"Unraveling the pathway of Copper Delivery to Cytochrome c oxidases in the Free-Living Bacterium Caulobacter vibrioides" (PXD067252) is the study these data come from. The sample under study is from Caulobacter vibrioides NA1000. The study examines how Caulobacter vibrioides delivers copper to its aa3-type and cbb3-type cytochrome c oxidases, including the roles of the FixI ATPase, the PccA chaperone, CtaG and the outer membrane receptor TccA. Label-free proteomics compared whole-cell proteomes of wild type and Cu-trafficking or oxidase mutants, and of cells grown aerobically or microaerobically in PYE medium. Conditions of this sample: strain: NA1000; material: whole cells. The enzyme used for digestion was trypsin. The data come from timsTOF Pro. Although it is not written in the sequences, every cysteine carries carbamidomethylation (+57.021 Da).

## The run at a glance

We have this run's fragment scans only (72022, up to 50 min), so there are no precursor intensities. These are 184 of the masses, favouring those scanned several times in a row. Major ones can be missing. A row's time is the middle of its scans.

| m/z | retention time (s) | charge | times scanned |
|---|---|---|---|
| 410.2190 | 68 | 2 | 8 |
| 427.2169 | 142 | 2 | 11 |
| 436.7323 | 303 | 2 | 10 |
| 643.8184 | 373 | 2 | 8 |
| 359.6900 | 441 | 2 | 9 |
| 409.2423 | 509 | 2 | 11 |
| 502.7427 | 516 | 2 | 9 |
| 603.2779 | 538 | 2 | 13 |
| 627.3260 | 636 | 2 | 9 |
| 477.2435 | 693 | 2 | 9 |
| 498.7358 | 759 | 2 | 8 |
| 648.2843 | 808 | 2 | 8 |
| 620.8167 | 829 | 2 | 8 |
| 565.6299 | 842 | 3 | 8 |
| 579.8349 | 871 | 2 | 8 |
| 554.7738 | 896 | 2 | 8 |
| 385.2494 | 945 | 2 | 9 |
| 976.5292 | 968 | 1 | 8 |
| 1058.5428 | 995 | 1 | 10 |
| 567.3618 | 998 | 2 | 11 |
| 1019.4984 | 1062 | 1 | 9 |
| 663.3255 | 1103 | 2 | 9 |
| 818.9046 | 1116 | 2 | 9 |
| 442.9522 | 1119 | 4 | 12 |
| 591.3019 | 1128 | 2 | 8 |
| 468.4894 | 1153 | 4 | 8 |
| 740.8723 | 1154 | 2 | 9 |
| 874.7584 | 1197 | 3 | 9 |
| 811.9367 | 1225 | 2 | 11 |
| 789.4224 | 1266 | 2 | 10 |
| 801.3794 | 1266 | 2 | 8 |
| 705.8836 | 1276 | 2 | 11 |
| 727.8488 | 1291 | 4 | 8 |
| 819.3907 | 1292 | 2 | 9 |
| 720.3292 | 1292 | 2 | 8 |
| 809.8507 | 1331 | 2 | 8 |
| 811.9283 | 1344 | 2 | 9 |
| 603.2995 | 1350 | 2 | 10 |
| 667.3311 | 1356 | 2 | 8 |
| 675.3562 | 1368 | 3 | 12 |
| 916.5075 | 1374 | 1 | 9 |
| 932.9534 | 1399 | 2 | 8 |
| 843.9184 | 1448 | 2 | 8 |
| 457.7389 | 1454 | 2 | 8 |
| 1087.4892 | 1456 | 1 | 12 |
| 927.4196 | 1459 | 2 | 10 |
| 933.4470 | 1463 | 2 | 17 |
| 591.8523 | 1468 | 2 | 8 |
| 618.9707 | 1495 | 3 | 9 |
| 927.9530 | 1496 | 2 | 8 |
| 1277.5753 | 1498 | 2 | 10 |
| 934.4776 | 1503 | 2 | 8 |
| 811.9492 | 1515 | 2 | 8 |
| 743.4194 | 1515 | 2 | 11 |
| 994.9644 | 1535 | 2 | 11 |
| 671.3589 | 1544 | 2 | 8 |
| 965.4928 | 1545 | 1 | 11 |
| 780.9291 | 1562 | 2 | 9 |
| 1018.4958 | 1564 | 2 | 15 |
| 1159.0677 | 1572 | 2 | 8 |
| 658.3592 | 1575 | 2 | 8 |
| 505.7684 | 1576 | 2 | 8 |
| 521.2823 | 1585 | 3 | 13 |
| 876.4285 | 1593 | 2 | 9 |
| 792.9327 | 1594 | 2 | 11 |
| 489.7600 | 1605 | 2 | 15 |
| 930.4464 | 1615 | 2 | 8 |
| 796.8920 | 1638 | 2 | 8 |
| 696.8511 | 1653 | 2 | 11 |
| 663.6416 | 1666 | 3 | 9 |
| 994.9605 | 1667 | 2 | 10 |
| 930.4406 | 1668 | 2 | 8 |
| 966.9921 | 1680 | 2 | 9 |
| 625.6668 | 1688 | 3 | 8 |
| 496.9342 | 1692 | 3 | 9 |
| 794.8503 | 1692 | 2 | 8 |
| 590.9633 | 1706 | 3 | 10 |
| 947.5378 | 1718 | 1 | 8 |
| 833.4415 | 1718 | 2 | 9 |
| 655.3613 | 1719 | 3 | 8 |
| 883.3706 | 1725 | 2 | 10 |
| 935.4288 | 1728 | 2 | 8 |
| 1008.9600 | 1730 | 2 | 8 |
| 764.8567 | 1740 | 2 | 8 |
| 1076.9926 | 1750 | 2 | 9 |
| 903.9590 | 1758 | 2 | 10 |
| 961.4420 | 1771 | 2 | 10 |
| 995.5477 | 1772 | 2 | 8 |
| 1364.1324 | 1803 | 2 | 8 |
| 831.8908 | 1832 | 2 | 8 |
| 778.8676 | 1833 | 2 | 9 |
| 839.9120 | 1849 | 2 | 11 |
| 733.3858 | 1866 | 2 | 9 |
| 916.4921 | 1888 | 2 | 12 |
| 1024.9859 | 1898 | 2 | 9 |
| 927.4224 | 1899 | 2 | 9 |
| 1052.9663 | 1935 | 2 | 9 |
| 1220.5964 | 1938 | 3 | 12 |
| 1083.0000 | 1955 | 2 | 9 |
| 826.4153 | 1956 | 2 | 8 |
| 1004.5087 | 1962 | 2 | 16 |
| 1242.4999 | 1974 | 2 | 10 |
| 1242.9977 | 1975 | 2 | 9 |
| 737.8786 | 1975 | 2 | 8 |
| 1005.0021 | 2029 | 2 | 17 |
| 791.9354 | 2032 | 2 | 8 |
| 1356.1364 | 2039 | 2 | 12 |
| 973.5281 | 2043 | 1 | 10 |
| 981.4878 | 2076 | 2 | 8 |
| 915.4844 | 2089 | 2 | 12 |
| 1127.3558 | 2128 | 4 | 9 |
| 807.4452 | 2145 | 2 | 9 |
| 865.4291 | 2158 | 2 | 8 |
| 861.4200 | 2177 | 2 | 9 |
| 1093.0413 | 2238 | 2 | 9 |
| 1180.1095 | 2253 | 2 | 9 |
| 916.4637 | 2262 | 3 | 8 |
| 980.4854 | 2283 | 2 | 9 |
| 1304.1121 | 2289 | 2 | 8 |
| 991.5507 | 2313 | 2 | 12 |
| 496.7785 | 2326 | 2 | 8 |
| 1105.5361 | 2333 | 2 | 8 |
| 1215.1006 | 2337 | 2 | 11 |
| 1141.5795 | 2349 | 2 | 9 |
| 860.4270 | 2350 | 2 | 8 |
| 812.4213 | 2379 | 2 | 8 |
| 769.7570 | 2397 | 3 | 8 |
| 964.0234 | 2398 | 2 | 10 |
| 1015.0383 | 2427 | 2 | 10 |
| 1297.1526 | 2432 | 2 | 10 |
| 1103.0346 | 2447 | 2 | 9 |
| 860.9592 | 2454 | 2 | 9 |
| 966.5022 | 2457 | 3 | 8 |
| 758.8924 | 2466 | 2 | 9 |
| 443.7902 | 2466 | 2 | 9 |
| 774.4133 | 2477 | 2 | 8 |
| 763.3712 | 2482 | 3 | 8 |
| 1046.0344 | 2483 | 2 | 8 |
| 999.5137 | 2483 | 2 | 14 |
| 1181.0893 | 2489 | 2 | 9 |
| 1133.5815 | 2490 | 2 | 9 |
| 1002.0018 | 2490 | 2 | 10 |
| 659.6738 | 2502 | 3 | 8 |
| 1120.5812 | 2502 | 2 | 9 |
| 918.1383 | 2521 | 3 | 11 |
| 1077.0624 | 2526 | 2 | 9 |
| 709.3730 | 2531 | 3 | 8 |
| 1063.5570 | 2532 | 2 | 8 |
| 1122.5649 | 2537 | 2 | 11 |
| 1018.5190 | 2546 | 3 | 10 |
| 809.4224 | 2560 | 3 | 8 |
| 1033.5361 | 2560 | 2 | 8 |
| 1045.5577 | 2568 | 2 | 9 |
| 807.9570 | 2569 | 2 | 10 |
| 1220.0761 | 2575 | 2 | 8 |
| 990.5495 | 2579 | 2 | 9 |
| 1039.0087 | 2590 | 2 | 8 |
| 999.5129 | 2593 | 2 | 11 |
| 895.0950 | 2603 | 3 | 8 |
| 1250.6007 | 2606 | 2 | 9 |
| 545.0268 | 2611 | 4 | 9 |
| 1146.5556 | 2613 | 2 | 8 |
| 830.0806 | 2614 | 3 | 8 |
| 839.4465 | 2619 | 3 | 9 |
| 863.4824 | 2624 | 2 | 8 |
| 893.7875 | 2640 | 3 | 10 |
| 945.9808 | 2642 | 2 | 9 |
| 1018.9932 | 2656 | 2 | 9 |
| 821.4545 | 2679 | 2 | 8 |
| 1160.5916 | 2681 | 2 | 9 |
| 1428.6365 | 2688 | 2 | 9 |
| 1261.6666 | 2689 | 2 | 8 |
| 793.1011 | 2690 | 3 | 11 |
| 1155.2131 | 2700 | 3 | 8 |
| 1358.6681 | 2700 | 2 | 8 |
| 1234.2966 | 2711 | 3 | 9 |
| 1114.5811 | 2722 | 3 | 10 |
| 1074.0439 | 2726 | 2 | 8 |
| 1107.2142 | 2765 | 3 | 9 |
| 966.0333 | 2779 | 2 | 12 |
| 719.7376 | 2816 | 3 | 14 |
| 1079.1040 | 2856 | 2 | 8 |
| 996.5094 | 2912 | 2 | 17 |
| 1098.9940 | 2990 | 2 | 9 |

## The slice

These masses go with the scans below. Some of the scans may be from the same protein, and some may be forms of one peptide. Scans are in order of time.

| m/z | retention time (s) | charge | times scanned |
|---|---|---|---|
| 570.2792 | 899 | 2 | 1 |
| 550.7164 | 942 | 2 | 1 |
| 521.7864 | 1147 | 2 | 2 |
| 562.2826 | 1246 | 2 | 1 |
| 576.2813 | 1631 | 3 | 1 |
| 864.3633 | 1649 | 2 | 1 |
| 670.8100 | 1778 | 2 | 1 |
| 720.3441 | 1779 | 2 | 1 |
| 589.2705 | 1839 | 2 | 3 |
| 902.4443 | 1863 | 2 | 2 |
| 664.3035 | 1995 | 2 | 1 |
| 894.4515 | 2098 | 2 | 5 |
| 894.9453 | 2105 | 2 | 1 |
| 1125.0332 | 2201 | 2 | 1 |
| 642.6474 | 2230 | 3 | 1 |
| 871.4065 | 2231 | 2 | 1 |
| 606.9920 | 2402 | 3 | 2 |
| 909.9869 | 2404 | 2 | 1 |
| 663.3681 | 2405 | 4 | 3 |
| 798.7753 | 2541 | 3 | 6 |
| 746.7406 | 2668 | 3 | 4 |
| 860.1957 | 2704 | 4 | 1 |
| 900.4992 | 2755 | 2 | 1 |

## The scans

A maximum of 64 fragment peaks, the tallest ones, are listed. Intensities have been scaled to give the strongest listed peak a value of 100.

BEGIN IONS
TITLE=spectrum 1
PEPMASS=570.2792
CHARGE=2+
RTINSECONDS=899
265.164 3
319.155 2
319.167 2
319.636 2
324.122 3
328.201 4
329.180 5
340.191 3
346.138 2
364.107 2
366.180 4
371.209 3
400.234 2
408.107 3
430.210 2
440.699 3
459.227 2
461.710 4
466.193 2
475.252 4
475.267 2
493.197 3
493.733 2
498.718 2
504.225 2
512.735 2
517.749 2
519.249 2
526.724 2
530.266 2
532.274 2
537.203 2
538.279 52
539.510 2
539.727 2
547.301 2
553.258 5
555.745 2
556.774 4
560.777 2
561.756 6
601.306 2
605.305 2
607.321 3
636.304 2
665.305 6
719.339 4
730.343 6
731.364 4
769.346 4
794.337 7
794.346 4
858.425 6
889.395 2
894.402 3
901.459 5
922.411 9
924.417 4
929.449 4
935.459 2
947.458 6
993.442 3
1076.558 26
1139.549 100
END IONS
Interpretation: VRDM(+15.99)FEQAK (confidence 0.90)
From: ATP-dependent zinc metalloprotease FtsH (ftsH, B8H444)
Labelled peaks: prec 1139.549, prec-CH4SO++ 538.279, b7 922.411, b5 665.305, prec-NH3++ 561.756, y3-NH3 329.180, b8-CH4SO 929.449, y4 475.252, b6 794.346, b7++ 461.710, y6 769.346, b3 371.209, b8 993.442, b5-CH4SO 601.306, y5-NH3 605.305

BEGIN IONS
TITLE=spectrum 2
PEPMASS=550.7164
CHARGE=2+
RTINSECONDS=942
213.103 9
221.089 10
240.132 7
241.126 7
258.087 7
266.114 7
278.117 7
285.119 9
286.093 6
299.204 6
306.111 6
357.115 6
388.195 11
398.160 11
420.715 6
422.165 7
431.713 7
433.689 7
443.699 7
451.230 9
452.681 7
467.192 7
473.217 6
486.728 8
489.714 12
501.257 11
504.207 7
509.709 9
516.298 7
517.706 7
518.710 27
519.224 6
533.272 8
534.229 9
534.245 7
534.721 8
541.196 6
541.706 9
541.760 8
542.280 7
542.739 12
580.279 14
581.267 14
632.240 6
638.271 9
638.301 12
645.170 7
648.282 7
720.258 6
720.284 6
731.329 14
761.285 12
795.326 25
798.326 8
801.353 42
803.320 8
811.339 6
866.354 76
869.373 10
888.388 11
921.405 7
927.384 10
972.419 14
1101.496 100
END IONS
Interpretation: SM(+15.99)AM(+15.99)NEEEK (confidence 0.99)
From: ATP-dependent zinc metalloprotease FtsH (ftsH, B8H444)
Labelled peaks: y7 866.354, y6 795.326, y6++ 398.160, prec-H2O++ 541.706, y7++ 433.689, a3 278.117, y5 648.282, y4 534.245, b3 306.111

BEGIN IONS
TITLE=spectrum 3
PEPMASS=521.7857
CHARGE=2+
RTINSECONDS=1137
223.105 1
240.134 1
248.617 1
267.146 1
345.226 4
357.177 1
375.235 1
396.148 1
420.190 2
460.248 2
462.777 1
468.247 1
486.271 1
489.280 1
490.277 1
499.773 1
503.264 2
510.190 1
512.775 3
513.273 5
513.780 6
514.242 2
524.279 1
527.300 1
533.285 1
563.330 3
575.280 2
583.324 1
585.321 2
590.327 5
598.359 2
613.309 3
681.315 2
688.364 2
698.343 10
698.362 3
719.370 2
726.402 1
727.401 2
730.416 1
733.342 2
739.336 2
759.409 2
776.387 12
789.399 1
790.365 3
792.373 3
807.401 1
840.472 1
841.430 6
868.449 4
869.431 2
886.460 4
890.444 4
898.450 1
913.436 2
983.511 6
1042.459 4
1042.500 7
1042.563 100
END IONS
Interpretation: RPTIDDVAR (confidence 0.99)
From: SalR-family ligand-binding transcriptional regulator (CCNA_01829, A0A0H3C973)
Labelled peaks: prec 1042.563, b6 698.343, prec-NH3++ 513.273, y3 345.226, y8 886.460, b8 868.449, prec-H2O++ 512.775, b6-NH3 681.315, y8-NH3 869.431, y4 460.248, y5 575.280, y6 688.364, b5 583.324, y7 789.399

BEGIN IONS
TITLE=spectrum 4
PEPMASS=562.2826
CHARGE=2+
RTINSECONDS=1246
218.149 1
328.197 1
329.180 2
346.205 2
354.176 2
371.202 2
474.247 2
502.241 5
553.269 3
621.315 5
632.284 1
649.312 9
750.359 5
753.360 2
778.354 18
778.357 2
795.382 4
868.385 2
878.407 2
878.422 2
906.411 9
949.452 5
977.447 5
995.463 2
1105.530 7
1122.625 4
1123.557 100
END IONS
Relative to scan 1, this peptide measures about 15.99 Da lighter. The peaks in common include that scan's b3. Shifted by that mass: that scan's b5 to 649.312, b6 to 778.354, b7 to 906.411, b8 to 977.447, y6 to 753.360.
Interpretation: VRDMFEQAK (confidence 0.99)
From: ATP-dependent zinc metalloprotease FtsH (ftsH, B8H444)
Labelled peaks: prec 1123.557, b6 778.354, b7 906.411, b5 649.312, b4 502.241, b8 977.447, a6 750.359, a8 949.452, a5 621.315, prec-H2O++ 553.269, y3-NH3 329.180, y7 868.385, a4 474.247, b3 371.202, a7 878.422, y6 753.360, y3 346.205, b3-NH3 354.176, y2 218.149, y3-H2O 328.197, b5-NH3 632.284

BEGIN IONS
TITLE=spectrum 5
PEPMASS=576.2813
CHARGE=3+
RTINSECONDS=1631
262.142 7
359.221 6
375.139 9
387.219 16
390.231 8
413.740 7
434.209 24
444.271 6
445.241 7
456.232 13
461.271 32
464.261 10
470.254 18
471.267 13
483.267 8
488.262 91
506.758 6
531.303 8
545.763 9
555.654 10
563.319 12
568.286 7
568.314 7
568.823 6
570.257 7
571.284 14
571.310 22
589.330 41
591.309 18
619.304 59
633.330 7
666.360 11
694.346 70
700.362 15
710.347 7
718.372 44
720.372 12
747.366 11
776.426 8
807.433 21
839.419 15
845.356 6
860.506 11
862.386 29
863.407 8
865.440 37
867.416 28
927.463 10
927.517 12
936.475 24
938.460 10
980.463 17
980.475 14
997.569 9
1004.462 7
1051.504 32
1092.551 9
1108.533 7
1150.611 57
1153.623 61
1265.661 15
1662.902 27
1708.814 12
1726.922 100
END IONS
Interpretation: RMVTMQDFEQAKDK (confidence 0.99)
From: ATP-dependent zinc metalloprotease FtsH (ftsH, B8H444)
Labelled peaks: b4 488.262, b5 619.304, y6 718.372, y5 589.330, y7 865.440, y4 461.271, b7 862.386, y5-H2O 571.310, a5 591.309, b4-H2O 470.254, y8 980.463, b3 387.219, y6-H2O 700.362, b6 747.366, y9-H2O++ 545.763, y3 390.231, y2 262.142, y9 1108.533, b7-NH3 845.356, a3 359.221
Probable co-eluting peptide: TIRPM(+15.99)DHATILESVK, charge 3, m/z 576.31; its peaks: y8 860.506, b7 867.416, y9 997.569, b11 1265.661

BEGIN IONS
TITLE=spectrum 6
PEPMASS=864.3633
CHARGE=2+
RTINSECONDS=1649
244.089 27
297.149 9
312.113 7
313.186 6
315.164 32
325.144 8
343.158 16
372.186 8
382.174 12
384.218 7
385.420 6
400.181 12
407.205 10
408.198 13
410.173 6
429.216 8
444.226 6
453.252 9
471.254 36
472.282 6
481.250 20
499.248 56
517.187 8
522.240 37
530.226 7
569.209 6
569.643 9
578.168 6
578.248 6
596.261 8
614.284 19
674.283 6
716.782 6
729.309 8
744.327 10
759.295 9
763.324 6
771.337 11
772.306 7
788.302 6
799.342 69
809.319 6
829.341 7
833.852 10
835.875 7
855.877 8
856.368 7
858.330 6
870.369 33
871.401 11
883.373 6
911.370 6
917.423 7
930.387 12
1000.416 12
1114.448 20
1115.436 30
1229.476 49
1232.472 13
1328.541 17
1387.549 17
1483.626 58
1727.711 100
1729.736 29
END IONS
Interpretation: ADGVGVDDEAGGYDMTR (confidence 0.99)
From: SalR-family ligand-binding transcriptional regulator (CCNA_01829, A0A0H3C973)
Labelled peaks: prec 1727.711, y7 799.342, b6 499.248, y11 1229.476, y4 522.240, a6 471.254, y8 870.369, a4 315.164, b3 244.089, b6-H2O 481.250, y10 1114.448, b7 614.284, y12 1328.541, b4 343.158, b5-H2O 382.174, b5 400.181, y15++ 771.337, y3 407.205, a5 372.186, b4-H2O 325.144, b8 729.309, b7-H2O 596.261, b10-H2O 911.370, internal GVGV 313.186

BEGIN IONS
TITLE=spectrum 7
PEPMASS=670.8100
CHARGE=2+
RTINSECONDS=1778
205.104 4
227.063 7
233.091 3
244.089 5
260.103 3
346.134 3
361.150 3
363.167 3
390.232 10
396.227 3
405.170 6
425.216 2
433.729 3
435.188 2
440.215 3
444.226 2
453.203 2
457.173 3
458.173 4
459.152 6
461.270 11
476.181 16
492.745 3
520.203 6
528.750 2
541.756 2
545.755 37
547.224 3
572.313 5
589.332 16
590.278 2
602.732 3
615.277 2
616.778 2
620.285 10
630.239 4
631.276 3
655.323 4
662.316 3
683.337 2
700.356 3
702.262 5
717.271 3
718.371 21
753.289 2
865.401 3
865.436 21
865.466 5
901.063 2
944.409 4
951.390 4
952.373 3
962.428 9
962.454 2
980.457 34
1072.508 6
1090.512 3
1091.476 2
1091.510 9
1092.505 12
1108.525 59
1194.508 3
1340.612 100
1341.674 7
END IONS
Compared with scan 5, this peptide measures about 386.22 Da lighter. Recurring here: scan 5's y3, y4, y5, y6, y7, y8 and y9. Moved by the same mass: scan 5's b6 to 361.150 (b3 here), b7 to 476.181 (b4 here).
Interpretation: TMQDFEQAKDK (confidence 0.99)
From: ATP-dependent zinc metalloprotease FtsH (ftsH, B8H444)
Labelled peaks: prec 1340.612, y9 1108.525, y9-H2O++ 545.755, y8 980.457, y6 718.371, y7 865.436, y5 589.332, b4 476.181, y9-NH3 isotope 1092.505, y4 461.270, y3 390.232, y10++ 620.285, y9-NH3 1091.510, b4-NH3 459.152, internal QDFE 520.203, y5-NH3 572.313, b8 951.390, b4-H2O 458.173, a2 205.104, internal MQ 260.103, y6-H2O 700.356, b3 361.150, y9-H2O 1090.512, b10 1194.508, y8-H2O 962.454

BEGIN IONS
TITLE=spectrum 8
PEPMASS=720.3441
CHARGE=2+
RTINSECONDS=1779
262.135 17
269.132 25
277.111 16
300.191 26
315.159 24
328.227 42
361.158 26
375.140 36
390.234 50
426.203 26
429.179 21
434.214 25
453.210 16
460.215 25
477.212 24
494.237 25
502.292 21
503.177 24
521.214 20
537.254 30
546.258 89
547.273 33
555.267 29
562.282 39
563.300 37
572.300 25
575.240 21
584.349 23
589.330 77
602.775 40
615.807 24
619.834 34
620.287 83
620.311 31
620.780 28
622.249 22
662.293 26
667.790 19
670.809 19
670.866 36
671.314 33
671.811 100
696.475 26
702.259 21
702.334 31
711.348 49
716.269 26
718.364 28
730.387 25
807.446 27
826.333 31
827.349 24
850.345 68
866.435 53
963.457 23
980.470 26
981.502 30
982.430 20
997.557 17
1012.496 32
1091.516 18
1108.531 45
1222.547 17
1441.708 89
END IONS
Relative to scan 7, this peptide measures about 99.07 Da heavier. Recurring here: that scan's y3, y5, y6, y8, y9 and y10++. Shifted by that mass: that scan's b3 to 460.215 (b4 here), b4 to 575.240 (b5 here).
Interpretation: VTMQDFEQAKDK (confidence 0.99)
From: ATP-dependent zinc metalloprotease FtsH (ftsH, B8H444)
Labelled peaks: y9-NH3++ 546.258, y10++ 620.287, y5 589.330, y3 390.234, prec-H2O++ 711.348, y9 1108.531, y6 718.364, y11-NH3++ 662.293, y8 980.470, y5-NH3 572.300, b4 460.215, y8-NH3 963.457, b5 575.240, y11++ 670.809, y9-NH3 1091.516, y2 262.135, y10-NH3 1222.547

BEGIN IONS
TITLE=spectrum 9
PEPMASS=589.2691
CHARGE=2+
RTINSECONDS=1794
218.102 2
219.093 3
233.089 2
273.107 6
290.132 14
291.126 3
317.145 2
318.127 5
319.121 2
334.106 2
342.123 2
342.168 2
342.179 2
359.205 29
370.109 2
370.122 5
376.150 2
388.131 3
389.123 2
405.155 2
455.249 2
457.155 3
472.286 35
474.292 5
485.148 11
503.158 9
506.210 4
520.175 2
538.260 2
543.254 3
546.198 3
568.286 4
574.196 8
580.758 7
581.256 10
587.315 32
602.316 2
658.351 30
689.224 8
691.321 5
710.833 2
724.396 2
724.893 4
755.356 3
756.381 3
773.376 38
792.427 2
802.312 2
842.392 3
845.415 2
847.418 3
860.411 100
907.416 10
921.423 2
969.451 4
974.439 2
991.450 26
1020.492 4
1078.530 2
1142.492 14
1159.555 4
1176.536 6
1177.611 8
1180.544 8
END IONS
Interpretation: WMSDADLPSR (confidence 0.99)
From: Acetyltransferase (CCNA_01531, A0A0H3C9M8)
Labelled peaks: y8 860.411, y7 773.376, y4 472.286, y5 587.315, y6 658.351, y3 359.205, y9 991.450, a2 290.132, prec-NH3++ 580.758, b2 318.127, y8-H2O 842.392, y3-NH3 342.179, b3 405.155, internal MSD 334.106

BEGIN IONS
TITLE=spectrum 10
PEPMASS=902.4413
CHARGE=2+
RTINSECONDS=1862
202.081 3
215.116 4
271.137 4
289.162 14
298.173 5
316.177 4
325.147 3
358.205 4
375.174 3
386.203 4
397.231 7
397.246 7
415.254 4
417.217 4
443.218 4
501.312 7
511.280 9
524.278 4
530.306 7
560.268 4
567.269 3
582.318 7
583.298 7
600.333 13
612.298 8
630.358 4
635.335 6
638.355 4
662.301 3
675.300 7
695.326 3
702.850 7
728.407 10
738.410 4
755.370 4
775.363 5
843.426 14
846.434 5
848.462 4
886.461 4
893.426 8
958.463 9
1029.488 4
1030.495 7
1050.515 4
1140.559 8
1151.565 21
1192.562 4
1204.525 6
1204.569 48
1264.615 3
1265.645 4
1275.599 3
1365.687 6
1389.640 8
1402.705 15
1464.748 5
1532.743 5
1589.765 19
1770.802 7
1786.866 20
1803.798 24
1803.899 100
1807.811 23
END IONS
Interpretation: TLTVNAPM(+15.99)NSEELVNR (confidence 0.90)
From: ATP-dependent zinc metalloprotease FtsH (ftsH, B8H444)
Labelled peaks: prec 1803.899, y10 1204.569, y14 1589.765, y2 289.162, y15-NH3++ 843.426, b6 600.333, b5-H2O 511.280, b9 958.463, y10-CH4SO 1140.559, y12 1389.640, b6-H2O 582.318, b6-NH3 583.298, y4 501.312, b4-H2O 397.246, y7 846.434, b3-H2O 298.173, internal TVNA 386.203, b4 415.254, y5 630.358, y11 1275.599, y12++ 695.326
Probable co-eluting peptide: ANSEPLYADDPTLAGNR, charge 2, m/z 902.43; its peaks: y4 417.217, y5 530.306, b6 612.298, y7 728.407, b7 775.363, y10 1029.488, y11 1192.562

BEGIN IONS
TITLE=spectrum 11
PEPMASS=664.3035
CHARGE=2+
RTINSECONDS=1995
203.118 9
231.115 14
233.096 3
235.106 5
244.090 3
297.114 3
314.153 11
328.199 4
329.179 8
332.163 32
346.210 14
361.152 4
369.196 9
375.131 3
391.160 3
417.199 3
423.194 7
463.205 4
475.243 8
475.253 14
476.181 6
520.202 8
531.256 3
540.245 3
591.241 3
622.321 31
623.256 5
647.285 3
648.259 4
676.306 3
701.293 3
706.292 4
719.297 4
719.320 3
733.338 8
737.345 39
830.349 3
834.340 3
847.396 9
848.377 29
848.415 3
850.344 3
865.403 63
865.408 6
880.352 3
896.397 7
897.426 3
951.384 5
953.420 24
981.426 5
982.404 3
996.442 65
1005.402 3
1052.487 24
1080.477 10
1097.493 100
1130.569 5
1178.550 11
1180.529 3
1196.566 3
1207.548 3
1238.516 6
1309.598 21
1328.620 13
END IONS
Interpretation: MVTMQDFEQAK (confidence 0.99)
From: ATP-dependent zinc metalloprotease FtsH (ftsH, B8H444)
Labelled peaks: y9 1097.493, y8 996.442, y7 865.403, y6 737.345, b3 332.163, y5 622.321, y7-NH3 848.377, y4 475.253, y3 346.210, b2 231.115, y10-H2O 1178.550, b3-H2O 314.153, y9-NH3 1080.477, a2 203.118, y7-H2O 847.396, y3-NH3 329.179, internal QDFE 520.202, internal TMQD 476.181, y3-H2O 328.199, internal TMQ 361.152, b4 463.205, b6 706.292, y10 1196.566, internal QDF 391.160, internal MQD 375.131, b8 982.404, y9-H2O++ 540.245, internal TM 233.096
Probable co-eluting peptide: YLVGYGLDDEGK, charge 2, m/z 664.82; its peaks: y7 733.338, y8 896.397, y9 953.420, y10 1052.487

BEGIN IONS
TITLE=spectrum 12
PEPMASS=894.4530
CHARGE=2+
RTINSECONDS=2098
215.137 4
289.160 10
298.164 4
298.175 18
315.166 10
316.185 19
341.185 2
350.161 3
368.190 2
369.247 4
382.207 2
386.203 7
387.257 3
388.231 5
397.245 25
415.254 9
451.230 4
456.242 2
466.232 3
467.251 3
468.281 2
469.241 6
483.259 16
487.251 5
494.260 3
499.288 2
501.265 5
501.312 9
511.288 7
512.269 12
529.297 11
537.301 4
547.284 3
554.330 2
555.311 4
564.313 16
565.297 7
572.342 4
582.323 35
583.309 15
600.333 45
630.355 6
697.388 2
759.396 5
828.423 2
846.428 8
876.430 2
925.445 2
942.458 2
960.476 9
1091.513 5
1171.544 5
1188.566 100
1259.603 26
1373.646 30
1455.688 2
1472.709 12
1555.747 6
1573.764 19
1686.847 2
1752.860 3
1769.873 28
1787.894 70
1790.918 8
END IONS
Compared with scan 10, this peptide measures about 15.98 Da lighter. Shared peaks include that scan's b4, b6, y2, y4, y5 and y7. Moved by the same mass: scan 10's y10 to 1188.566, y11 to 1259.603, y12 to 1373.646, y14 to 1573.764.
Interpretation: TLTVNAPMNSEELVNR (confidence 0.99)
From: ATP-dependent zinc metalloprotease FtsH (ftsH, B8H444)
Labelled peaks: y10 1188.566, prec 1787.894, b6 600.333, b6-H2O 582.323, y12 1373.646, y11 1259.603, b4-H2O 397.245, y14 1573.764, b3 316.185, b3-H2O 298.175, b6-NH3 583.309, y13 1472.709, b5-NH3 512.269, b5 529.297, y2 289.160, internal TVN 315.166, y8 960.476, y4 501.312, b4 415.254, y7 846.428, b5-H2O 511.288, internal TVNA 386.203, y14-H2O 1555.747, y5 630.355, y10-NH3 1171.544, y6 759.396, y3 388.231, y9 1091.513, a6 572.342, b2 215.137, a4 387.257, b8 828.423, y15 1686.847, y13-NH3 1455.688, b9 942.458, b9-NH3 925.445, internal VNAP 382.207, b7 697.388, internal ELVN 456.242

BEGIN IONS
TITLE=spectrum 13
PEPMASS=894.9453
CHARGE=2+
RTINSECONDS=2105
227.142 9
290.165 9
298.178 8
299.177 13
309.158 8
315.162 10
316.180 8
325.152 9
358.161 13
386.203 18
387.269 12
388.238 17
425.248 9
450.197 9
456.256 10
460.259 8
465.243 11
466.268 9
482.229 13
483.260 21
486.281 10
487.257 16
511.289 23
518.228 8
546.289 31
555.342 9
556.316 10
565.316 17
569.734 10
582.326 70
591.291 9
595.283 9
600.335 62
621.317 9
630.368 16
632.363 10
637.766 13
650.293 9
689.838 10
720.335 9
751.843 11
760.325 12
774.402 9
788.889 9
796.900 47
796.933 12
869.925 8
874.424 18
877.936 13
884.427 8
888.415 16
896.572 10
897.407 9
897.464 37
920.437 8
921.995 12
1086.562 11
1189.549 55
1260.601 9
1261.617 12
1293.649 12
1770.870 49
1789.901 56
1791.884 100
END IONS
Interpretation: TLTVNAPMN(+0.98)SEELVNR (confidence 0.30)
From: ATP-dependent zinc metalloprotease FtsH (ftsH, B8H444), if the peptide is right
Labelled peaks: b6-H2O 582.326, b6 600.335, y10 1189.549, b5-H2O 511.289, internal TVNA 386.203, y3 388.238, y5 630.368, y11 1260.601, y10++ 595.283, b3-H2O 298.178

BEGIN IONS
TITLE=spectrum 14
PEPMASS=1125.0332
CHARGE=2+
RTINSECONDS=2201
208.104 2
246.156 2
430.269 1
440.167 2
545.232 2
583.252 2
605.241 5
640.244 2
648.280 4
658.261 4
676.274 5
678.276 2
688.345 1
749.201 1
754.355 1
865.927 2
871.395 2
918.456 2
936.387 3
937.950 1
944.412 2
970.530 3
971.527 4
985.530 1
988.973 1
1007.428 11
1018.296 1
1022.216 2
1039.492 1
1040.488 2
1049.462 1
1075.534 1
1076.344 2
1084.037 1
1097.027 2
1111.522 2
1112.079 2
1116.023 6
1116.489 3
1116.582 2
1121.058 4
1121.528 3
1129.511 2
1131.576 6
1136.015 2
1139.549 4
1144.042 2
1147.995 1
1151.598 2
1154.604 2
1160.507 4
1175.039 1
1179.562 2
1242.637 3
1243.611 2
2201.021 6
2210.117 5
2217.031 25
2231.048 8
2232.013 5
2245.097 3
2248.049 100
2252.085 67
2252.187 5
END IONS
Interpretation: MGWTEAPYAPCPATTGQIAAR (confidence 0.90)
From: 2-dehydro-3-deoxygalactonokinase (CCNA_00826, A0A0H3C6M3)
Labelled peaks: b9 1007.428, prec-H2O++ 1116.023, b5 605.241, b6 676.274, b6-H2O 658.261, a6 648.280, y12 1242.637, b8 936.387, y2 246.156, y4 430.269, y10 985.530, y18++ 937.950

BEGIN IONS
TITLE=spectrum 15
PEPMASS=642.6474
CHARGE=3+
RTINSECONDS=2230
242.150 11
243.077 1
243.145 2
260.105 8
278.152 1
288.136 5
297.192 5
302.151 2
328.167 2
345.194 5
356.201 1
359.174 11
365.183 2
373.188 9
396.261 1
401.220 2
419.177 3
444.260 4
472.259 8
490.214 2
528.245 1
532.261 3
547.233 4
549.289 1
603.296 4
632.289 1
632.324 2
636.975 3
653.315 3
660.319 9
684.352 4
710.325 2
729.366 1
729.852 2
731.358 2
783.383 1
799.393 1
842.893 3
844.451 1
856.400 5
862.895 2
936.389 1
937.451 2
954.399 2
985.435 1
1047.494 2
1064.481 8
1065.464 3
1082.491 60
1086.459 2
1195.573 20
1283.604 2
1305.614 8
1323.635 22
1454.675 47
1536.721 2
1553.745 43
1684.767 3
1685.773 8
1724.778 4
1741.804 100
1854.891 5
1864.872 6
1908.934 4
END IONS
Interpretation: ALGMVMQLPEGDRYSMK (confidence 0.99)
From: ATP-dependent zinc metalloprotease FtsH (ftsH, B8H444)
Labelled peaks: y15 1741.804, y9 1082.491, y12 1454.675, y13 1553.745, y11 1323.635, y10 1195.573, internal VMQ 359.174, b3 242.150, b4 373.188, internal MQ 260.105, y11-H2O 1305.614, b5 472.259, y9-H2O 1064.481, y16 1854.891, a4 345.194, internal GMV 288.136, y7 856.400, y5 684.352, a5 444.260, b6 603.296, y15-NH3 1724.778, prec-NH3+++ 636.975, y9-NH3 1065.464, internal GMVM 419.177, y11-H2O++ 653.315, y14++ 842.893, y14 1684.767, y3 365.183, b7 731.358, y13-NH3 1536.721, y15-NH3++ 862.895, internal MVMQ 490.214, internal LGM 302.151, internal LGMV 401.220, y8 985.435, y4 528.245, y2 278.152, b8 844.451

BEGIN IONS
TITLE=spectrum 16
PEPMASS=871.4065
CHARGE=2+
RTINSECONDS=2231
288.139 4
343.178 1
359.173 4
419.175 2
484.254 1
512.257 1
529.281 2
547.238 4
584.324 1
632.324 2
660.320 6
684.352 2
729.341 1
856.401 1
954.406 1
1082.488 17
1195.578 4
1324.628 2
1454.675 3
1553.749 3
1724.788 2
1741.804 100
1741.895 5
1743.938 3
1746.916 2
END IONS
Against scan 15, this peptide measures about 184.12 Da lighter. Shared peaks include that scan's y5, y7, y9, y10, y12 and y13. Shifted by that mass: that scan's b5 to 288.139 (b3 here), b6 to 419.175 (b4 here), b7 to 547.238 (b5 here), b8 to 660.320 (b6 here).
Interpretation: GMVMQLPEGDRYSMK (confidence 0.99)
From: ATP-dependent zinc metalloprotease FtsH (ftsH, B8H444)
Labelled peaks: prec 1741.804, y9 1082.488, b6 660.320, b3 288.139, y10 1195.578, b5 547.238, internal VMQ 359.173, y13 1553.749, y12 1454.675, y5 684.352, a6 632.324, b4 419.175, y7 856.401

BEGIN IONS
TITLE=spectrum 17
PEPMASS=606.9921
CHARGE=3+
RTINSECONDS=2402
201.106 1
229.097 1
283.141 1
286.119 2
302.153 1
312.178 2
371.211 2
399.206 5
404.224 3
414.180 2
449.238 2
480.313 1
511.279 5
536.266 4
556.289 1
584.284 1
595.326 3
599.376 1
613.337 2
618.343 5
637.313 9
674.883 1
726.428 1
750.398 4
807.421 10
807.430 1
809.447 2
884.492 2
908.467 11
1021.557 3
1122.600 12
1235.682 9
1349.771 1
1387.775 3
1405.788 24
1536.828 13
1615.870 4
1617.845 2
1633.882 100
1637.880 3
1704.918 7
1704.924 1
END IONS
Interpretation: GGAPMGLLTLTGLTSHHR (confidence 0.99)
From: Acetyltransferase (CCNA_01531, A0A0H3C9M8)
Labelled peaks: y15 1633.882, y13 1405.788, y14 1536.828, y10 1122.600, y8 908.467, y7 807.421, y5 637.313, y11 1235.682, internal PMGL 399.206, y9++ 511.279, y11++ 618.343, y15-H2O 1615.870, y4 536.266, y6 750.398, y9 1021.557, y13-H2O 1387.775, internal PMGLLT 613.337, y2 312.178, y3 449.238, internal PMG 286.119, b5 414.180, b7 584.284, a7 556.289, internal MGL 302.153, y12++ 674.883, b4 283.141, y16 1704.924

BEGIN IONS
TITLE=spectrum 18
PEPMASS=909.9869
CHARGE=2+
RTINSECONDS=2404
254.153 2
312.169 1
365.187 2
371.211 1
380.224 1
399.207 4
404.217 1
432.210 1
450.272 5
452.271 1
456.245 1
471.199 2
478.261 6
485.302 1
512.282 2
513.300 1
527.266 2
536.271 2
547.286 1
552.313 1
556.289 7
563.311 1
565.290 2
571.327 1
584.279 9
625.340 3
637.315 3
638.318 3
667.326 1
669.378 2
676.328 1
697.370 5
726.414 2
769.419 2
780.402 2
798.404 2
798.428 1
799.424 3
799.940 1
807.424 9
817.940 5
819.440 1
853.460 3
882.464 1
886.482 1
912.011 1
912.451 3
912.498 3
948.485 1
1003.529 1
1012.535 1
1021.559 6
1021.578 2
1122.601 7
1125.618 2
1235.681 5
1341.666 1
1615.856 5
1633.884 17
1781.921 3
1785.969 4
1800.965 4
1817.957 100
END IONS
Same neutral mass as scan 17, in a different charge state and at about the same time. Shared peaks include that scan's b7, y4, y5, y7, y9, y10, y11 and y15.
Interpretation: GGAPMGLLTLTGLTSHHR (confidence 0.90)
From: Acetyltransferase (CCNA_01531, A0A0H3C9M8)
Labelled peaks: y15 1633.884, b7 584.279, y7 807.424, a7 556.289, y10 1122.601, y9 1021.559, y11 1235.681, y15-H2O 1615.856, b8 697.370, internal PMGL 399.207, y5 637.315, a8 669.378, b6 471.199, b9-H2O 780.402, y4 536.271, y9-H2O 1003.529, b9 798.428, b11 1012.535, y3-NH3 432.210

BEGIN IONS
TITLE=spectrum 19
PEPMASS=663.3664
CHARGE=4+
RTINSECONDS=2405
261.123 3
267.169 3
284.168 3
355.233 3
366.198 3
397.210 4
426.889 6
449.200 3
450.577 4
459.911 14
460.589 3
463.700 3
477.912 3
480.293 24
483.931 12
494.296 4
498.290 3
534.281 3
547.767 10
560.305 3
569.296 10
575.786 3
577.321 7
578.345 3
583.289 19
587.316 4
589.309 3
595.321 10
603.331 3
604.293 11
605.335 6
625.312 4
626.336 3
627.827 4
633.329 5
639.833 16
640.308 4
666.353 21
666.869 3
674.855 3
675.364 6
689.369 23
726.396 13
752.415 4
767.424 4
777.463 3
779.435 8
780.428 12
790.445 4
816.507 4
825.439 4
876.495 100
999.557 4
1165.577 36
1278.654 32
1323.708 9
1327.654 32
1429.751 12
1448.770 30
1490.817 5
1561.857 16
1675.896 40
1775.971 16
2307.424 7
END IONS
Interpretation: KLTAYHEGGHAIVALNVPLADPVHK (confidence 0.99)
From: ATP-dependent zinc metalloprotease FtsH (ftsH, B8H444)
Labelled peaks: y8 876.495, b16 1675.896, b11 1165.577, b12 1278.654, b14 1448.770, y4 480.293, b13++ 689.369, y6 666.353, b11++ 583.289, b15 1561.857, b12++ 639.833, b13+++ 459.911, b10++ 547.767, y5 595.321, y7 779.435, b12+++ 426.889, b7-H2O 825.439, internal PLAD 397.210, y2 284.168, b5-NH3 560.305, internal AIVA 355.233

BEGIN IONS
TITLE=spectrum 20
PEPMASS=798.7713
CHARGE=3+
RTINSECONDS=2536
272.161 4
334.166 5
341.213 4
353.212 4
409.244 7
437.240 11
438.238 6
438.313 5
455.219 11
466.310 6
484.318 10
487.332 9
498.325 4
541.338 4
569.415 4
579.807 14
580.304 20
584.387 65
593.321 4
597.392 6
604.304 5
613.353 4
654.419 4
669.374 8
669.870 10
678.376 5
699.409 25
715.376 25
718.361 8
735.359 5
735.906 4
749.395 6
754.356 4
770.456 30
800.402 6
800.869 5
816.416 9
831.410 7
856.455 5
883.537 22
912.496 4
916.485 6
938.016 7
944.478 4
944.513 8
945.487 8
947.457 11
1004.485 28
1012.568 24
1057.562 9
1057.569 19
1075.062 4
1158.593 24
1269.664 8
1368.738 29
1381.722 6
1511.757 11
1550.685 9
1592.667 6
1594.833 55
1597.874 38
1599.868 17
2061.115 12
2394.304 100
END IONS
Interpretation: GYLSVSHSILPDIEIADPALKR (confidence 0.99)
From: Inosine-uridine nucleoside N-ribohydrolase (CCNA_02005, A0A0H3C7Y5)
Labelled peaks: prec 2394.304, y5 584.387, y7 770.456, y6 699.409, y9 1012.568, y8 883.537, b10 1057.569, y19 2061.115, b14 1511.757, y12++ isotope 669.870, y4 487.332, b12 1269.664, b18-H2O++ 945.487, y12++ 669.374, b8 831.410, y17++ 938.016, a9 916.485, b9 944.478

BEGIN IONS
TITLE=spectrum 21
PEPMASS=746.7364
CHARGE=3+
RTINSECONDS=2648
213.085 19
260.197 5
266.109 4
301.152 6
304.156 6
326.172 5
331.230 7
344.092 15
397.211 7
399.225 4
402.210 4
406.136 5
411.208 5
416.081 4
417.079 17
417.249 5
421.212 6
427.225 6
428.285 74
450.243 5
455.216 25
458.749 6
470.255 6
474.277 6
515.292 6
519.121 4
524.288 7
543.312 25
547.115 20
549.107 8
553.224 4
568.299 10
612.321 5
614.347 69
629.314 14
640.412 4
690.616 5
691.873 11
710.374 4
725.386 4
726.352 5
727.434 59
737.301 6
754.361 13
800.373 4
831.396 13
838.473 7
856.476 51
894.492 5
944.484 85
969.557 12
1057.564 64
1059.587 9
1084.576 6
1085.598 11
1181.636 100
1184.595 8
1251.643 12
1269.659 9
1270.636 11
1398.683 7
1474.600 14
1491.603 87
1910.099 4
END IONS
Against scan 20, the neutral mass is about 156.10 Da lighter. Recurring here: that scan's b8, b9 and b10. Shifted by that mass: scan 20's y4 to 331.230 (y3 here), y5 to 428.285 (y4 here), y6 to 543.312 (y5 here), y7 to 614.347 (y6 here), y8 to 727.434 (y7 here).
Interpretation: GYLSVSHSILPDIEIADPALK (confidence 0.99)
From: Inosine-uridine nucleoside N-ribohydrolase (CCNA_02005, A0A0H3C7Y5)
Labelled peaks: y11 1181.636, b9 944.484, y4 428.285, y6 614.347, b10 1057.564, y7 727.434, y8 856.476, y5 543.312, internal PD 213.085, b8 831.396, y9 969.557, b12-H2O 1251.643, b13++ 691.873, internal PDIEI 568.299, y3 331.230, y8-H2O 838.473, y10 1084.576, b4 421.212, y2 260.197, internal LPD 326.172, b7-H2O 726.352

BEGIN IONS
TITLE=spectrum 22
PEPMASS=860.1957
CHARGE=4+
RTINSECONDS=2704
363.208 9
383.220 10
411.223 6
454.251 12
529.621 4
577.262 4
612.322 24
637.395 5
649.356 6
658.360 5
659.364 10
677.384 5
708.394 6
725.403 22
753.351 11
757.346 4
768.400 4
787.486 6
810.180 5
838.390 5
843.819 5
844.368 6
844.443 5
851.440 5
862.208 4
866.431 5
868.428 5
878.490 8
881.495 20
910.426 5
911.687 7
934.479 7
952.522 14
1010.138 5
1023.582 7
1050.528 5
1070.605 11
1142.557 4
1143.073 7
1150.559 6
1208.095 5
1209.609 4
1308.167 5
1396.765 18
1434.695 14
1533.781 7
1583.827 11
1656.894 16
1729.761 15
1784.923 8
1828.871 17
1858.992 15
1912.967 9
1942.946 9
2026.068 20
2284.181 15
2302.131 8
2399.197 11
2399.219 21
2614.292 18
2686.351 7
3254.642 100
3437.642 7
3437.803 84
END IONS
Interpretation: LAPELLDHPLKPTALVCANDDMAAGVLSAAHAR (confidence 0.90)
From: SalR-family ligand-binding transcriptional regulator (CCNA_01829, A0A0H3C973)
Labelled peaks: y6 612.322, y7 725.403, y9 881.495, b25 2614.292, y18 1828.871, b21 2284.181, y17 1729.761, y10 952.522, y4 454.251, y3 383.220, y7++ 363.208, y26 2686.351, y11 1023.582, y27+++ 934.479, b4 411.223, b6 637.395, b22++ 1208.095, y17+++ 577.262

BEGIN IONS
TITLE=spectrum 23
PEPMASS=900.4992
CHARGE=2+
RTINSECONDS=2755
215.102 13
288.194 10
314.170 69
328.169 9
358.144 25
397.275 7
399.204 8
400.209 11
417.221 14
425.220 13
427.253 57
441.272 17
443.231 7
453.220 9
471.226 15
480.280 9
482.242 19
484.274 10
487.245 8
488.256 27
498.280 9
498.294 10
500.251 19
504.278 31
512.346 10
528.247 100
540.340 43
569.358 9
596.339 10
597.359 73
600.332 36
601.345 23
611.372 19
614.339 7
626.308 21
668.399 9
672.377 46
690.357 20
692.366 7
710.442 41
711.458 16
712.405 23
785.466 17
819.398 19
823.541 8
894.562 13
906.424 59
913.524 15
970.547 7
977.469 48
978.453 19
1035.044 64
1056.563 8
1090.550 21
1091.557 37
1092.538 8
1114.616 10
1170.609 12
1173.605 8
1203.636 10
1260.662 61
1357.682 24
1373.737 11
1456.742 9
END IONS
Interpretation: DVVLLGILASEWSELR (confidence 0.99)
From: Acetyltransferase (CCNA_01531, A0A0H3C9M8)
Labelled peaks: b6 597.359, b3 314.170, y11 1260.662, y7 906.424, b4 427.253, y8 977.469, b5 540.340, b7 710.442, y4 504.278, y9 1090.550, y5 690.357, y6 819.398, b2 215.102, b9 894.562, y12 1373.737, a5 512.346, y10 1203.636, y4-NH3 487.245

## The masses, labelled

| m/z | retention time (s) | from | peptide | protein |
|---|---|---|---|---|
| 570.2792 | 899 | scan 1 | VRDM(+15.99)FEQAK | ftsH |
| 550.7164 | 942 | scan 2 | SM(+15.99)AM(+15.99)NEEEK | ftsH |
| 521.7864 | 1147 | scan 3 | RPTIDDVAR | SalR-family ligand-binding transcriptional regulator (A0A0H3C973) |
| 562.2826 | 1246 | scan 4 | VRDMFEQAK | ftsH |
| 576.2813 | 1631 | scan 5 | RMVTMQDFEQAKDK | ftsH |
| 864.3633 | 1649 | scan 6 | ADGVGVDDEAGGYDMTR | SalR-family ligand-binding transcriptional regulator (A0A0H3C973) |
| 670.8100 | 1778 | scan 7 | TMQDFEQAKDK | ftsH |
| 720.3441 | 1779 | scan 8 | VTMQDFEQAKDK | ftsH |
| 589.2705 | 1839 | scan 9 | WMSDADLPSR | Acetyltransferase (A0A0H3C9M8) |
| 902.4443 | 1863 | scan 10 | TLTVNAPM(+15.99)NSEELVNR | ftsH |
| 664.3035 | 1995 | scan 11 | MVTMQDFEQAK | ftsH |
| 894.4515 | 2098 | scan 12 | TLTVNAPMNSEELVNR | ftsH |
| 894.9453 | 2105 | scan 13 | TLTVNAPMN(+0.98)SEELVNR (only a guess) | ftsH, if the peptide is right |
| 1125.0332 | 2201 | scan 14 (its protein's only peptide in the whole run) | MGWTEAPYAPCPATTGQIAAR | 2-dehydro-3-deoxygalactonokinase (A0A0H3C6M3) (rests on one peptide) |
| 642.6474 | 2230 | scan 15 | ALGMVMQLPEGDRYSMK | ftsH |
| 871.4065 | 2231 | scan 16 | GMVMQLPEGDRYSMK | ftsH |
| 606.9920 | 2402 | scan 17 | GGAPMGLLTLTGLTSHHR | Acetyltransferase (A0A0H3C9M8) |
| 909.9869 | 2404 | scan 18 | GGAPMGLLTLTGLTSHHR | Acetyltransferase (A0A0H3C9M8) |
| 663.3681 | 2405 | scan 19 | KLTAYHEGGHAIVALNVPLADPVHK | ftsH |
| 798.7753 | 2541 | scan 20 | GYLSVSHSILPDIEIADPALKR | Inosine-uridine nucleoside N-ribohydrolase (A0A0H3C7Y5) |
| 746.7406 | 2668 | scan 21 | GYLSVSHSILPDIEIADPALK | Inosine-uridine nucleoside N-ribohydrolase (A0A0H3C7Y5) |
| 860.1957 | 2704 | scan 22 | LAPELLDHPLKPTALVCANDDMAAGVLSAAHAR | SalR-family ligand-binding transcriptional regulator (A0A0H3C973) |
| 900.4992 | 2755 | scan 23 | DVVLLGILASEWSELR | Acetyltransferase (A0A0H3C9M8) |

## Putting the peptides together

- Scans 1, 2, 4, 5, 7, 8, 10, 11, 12, 15, 16 and 19: 10 peptides of ATP-dependent zinc metalloprotease FtsH (ftsH, B8H444). These scans cover residues 67-82, 232-240, 377-390, 399-432 and 441-457 of its 626 residues. Scan 13 may belong here too.
- Scans 3, 6 and 22: 3 peptides of SalR-family ligand-binding transcriptional regulator (CCNA_01829, A0A0H3C973). These scans cover residues 5-13, 165-181 and 239-271 of its 348 residues.
- Scans 9, 17, 18 and 23: 3 peptides of Acetyltransferase (CCNA_01531, A0A0H3C9M8). These scans cover residues 27-36, 60-77 and 154-169 of its 184 residues.
- Scans 20 and 21: 2 peptides of Inosine-uridine nucleoside N-ribohydrolase (CCNA_02005, A0A0H3C7Y5). These scans cover residues 273-294 of its 319 residues.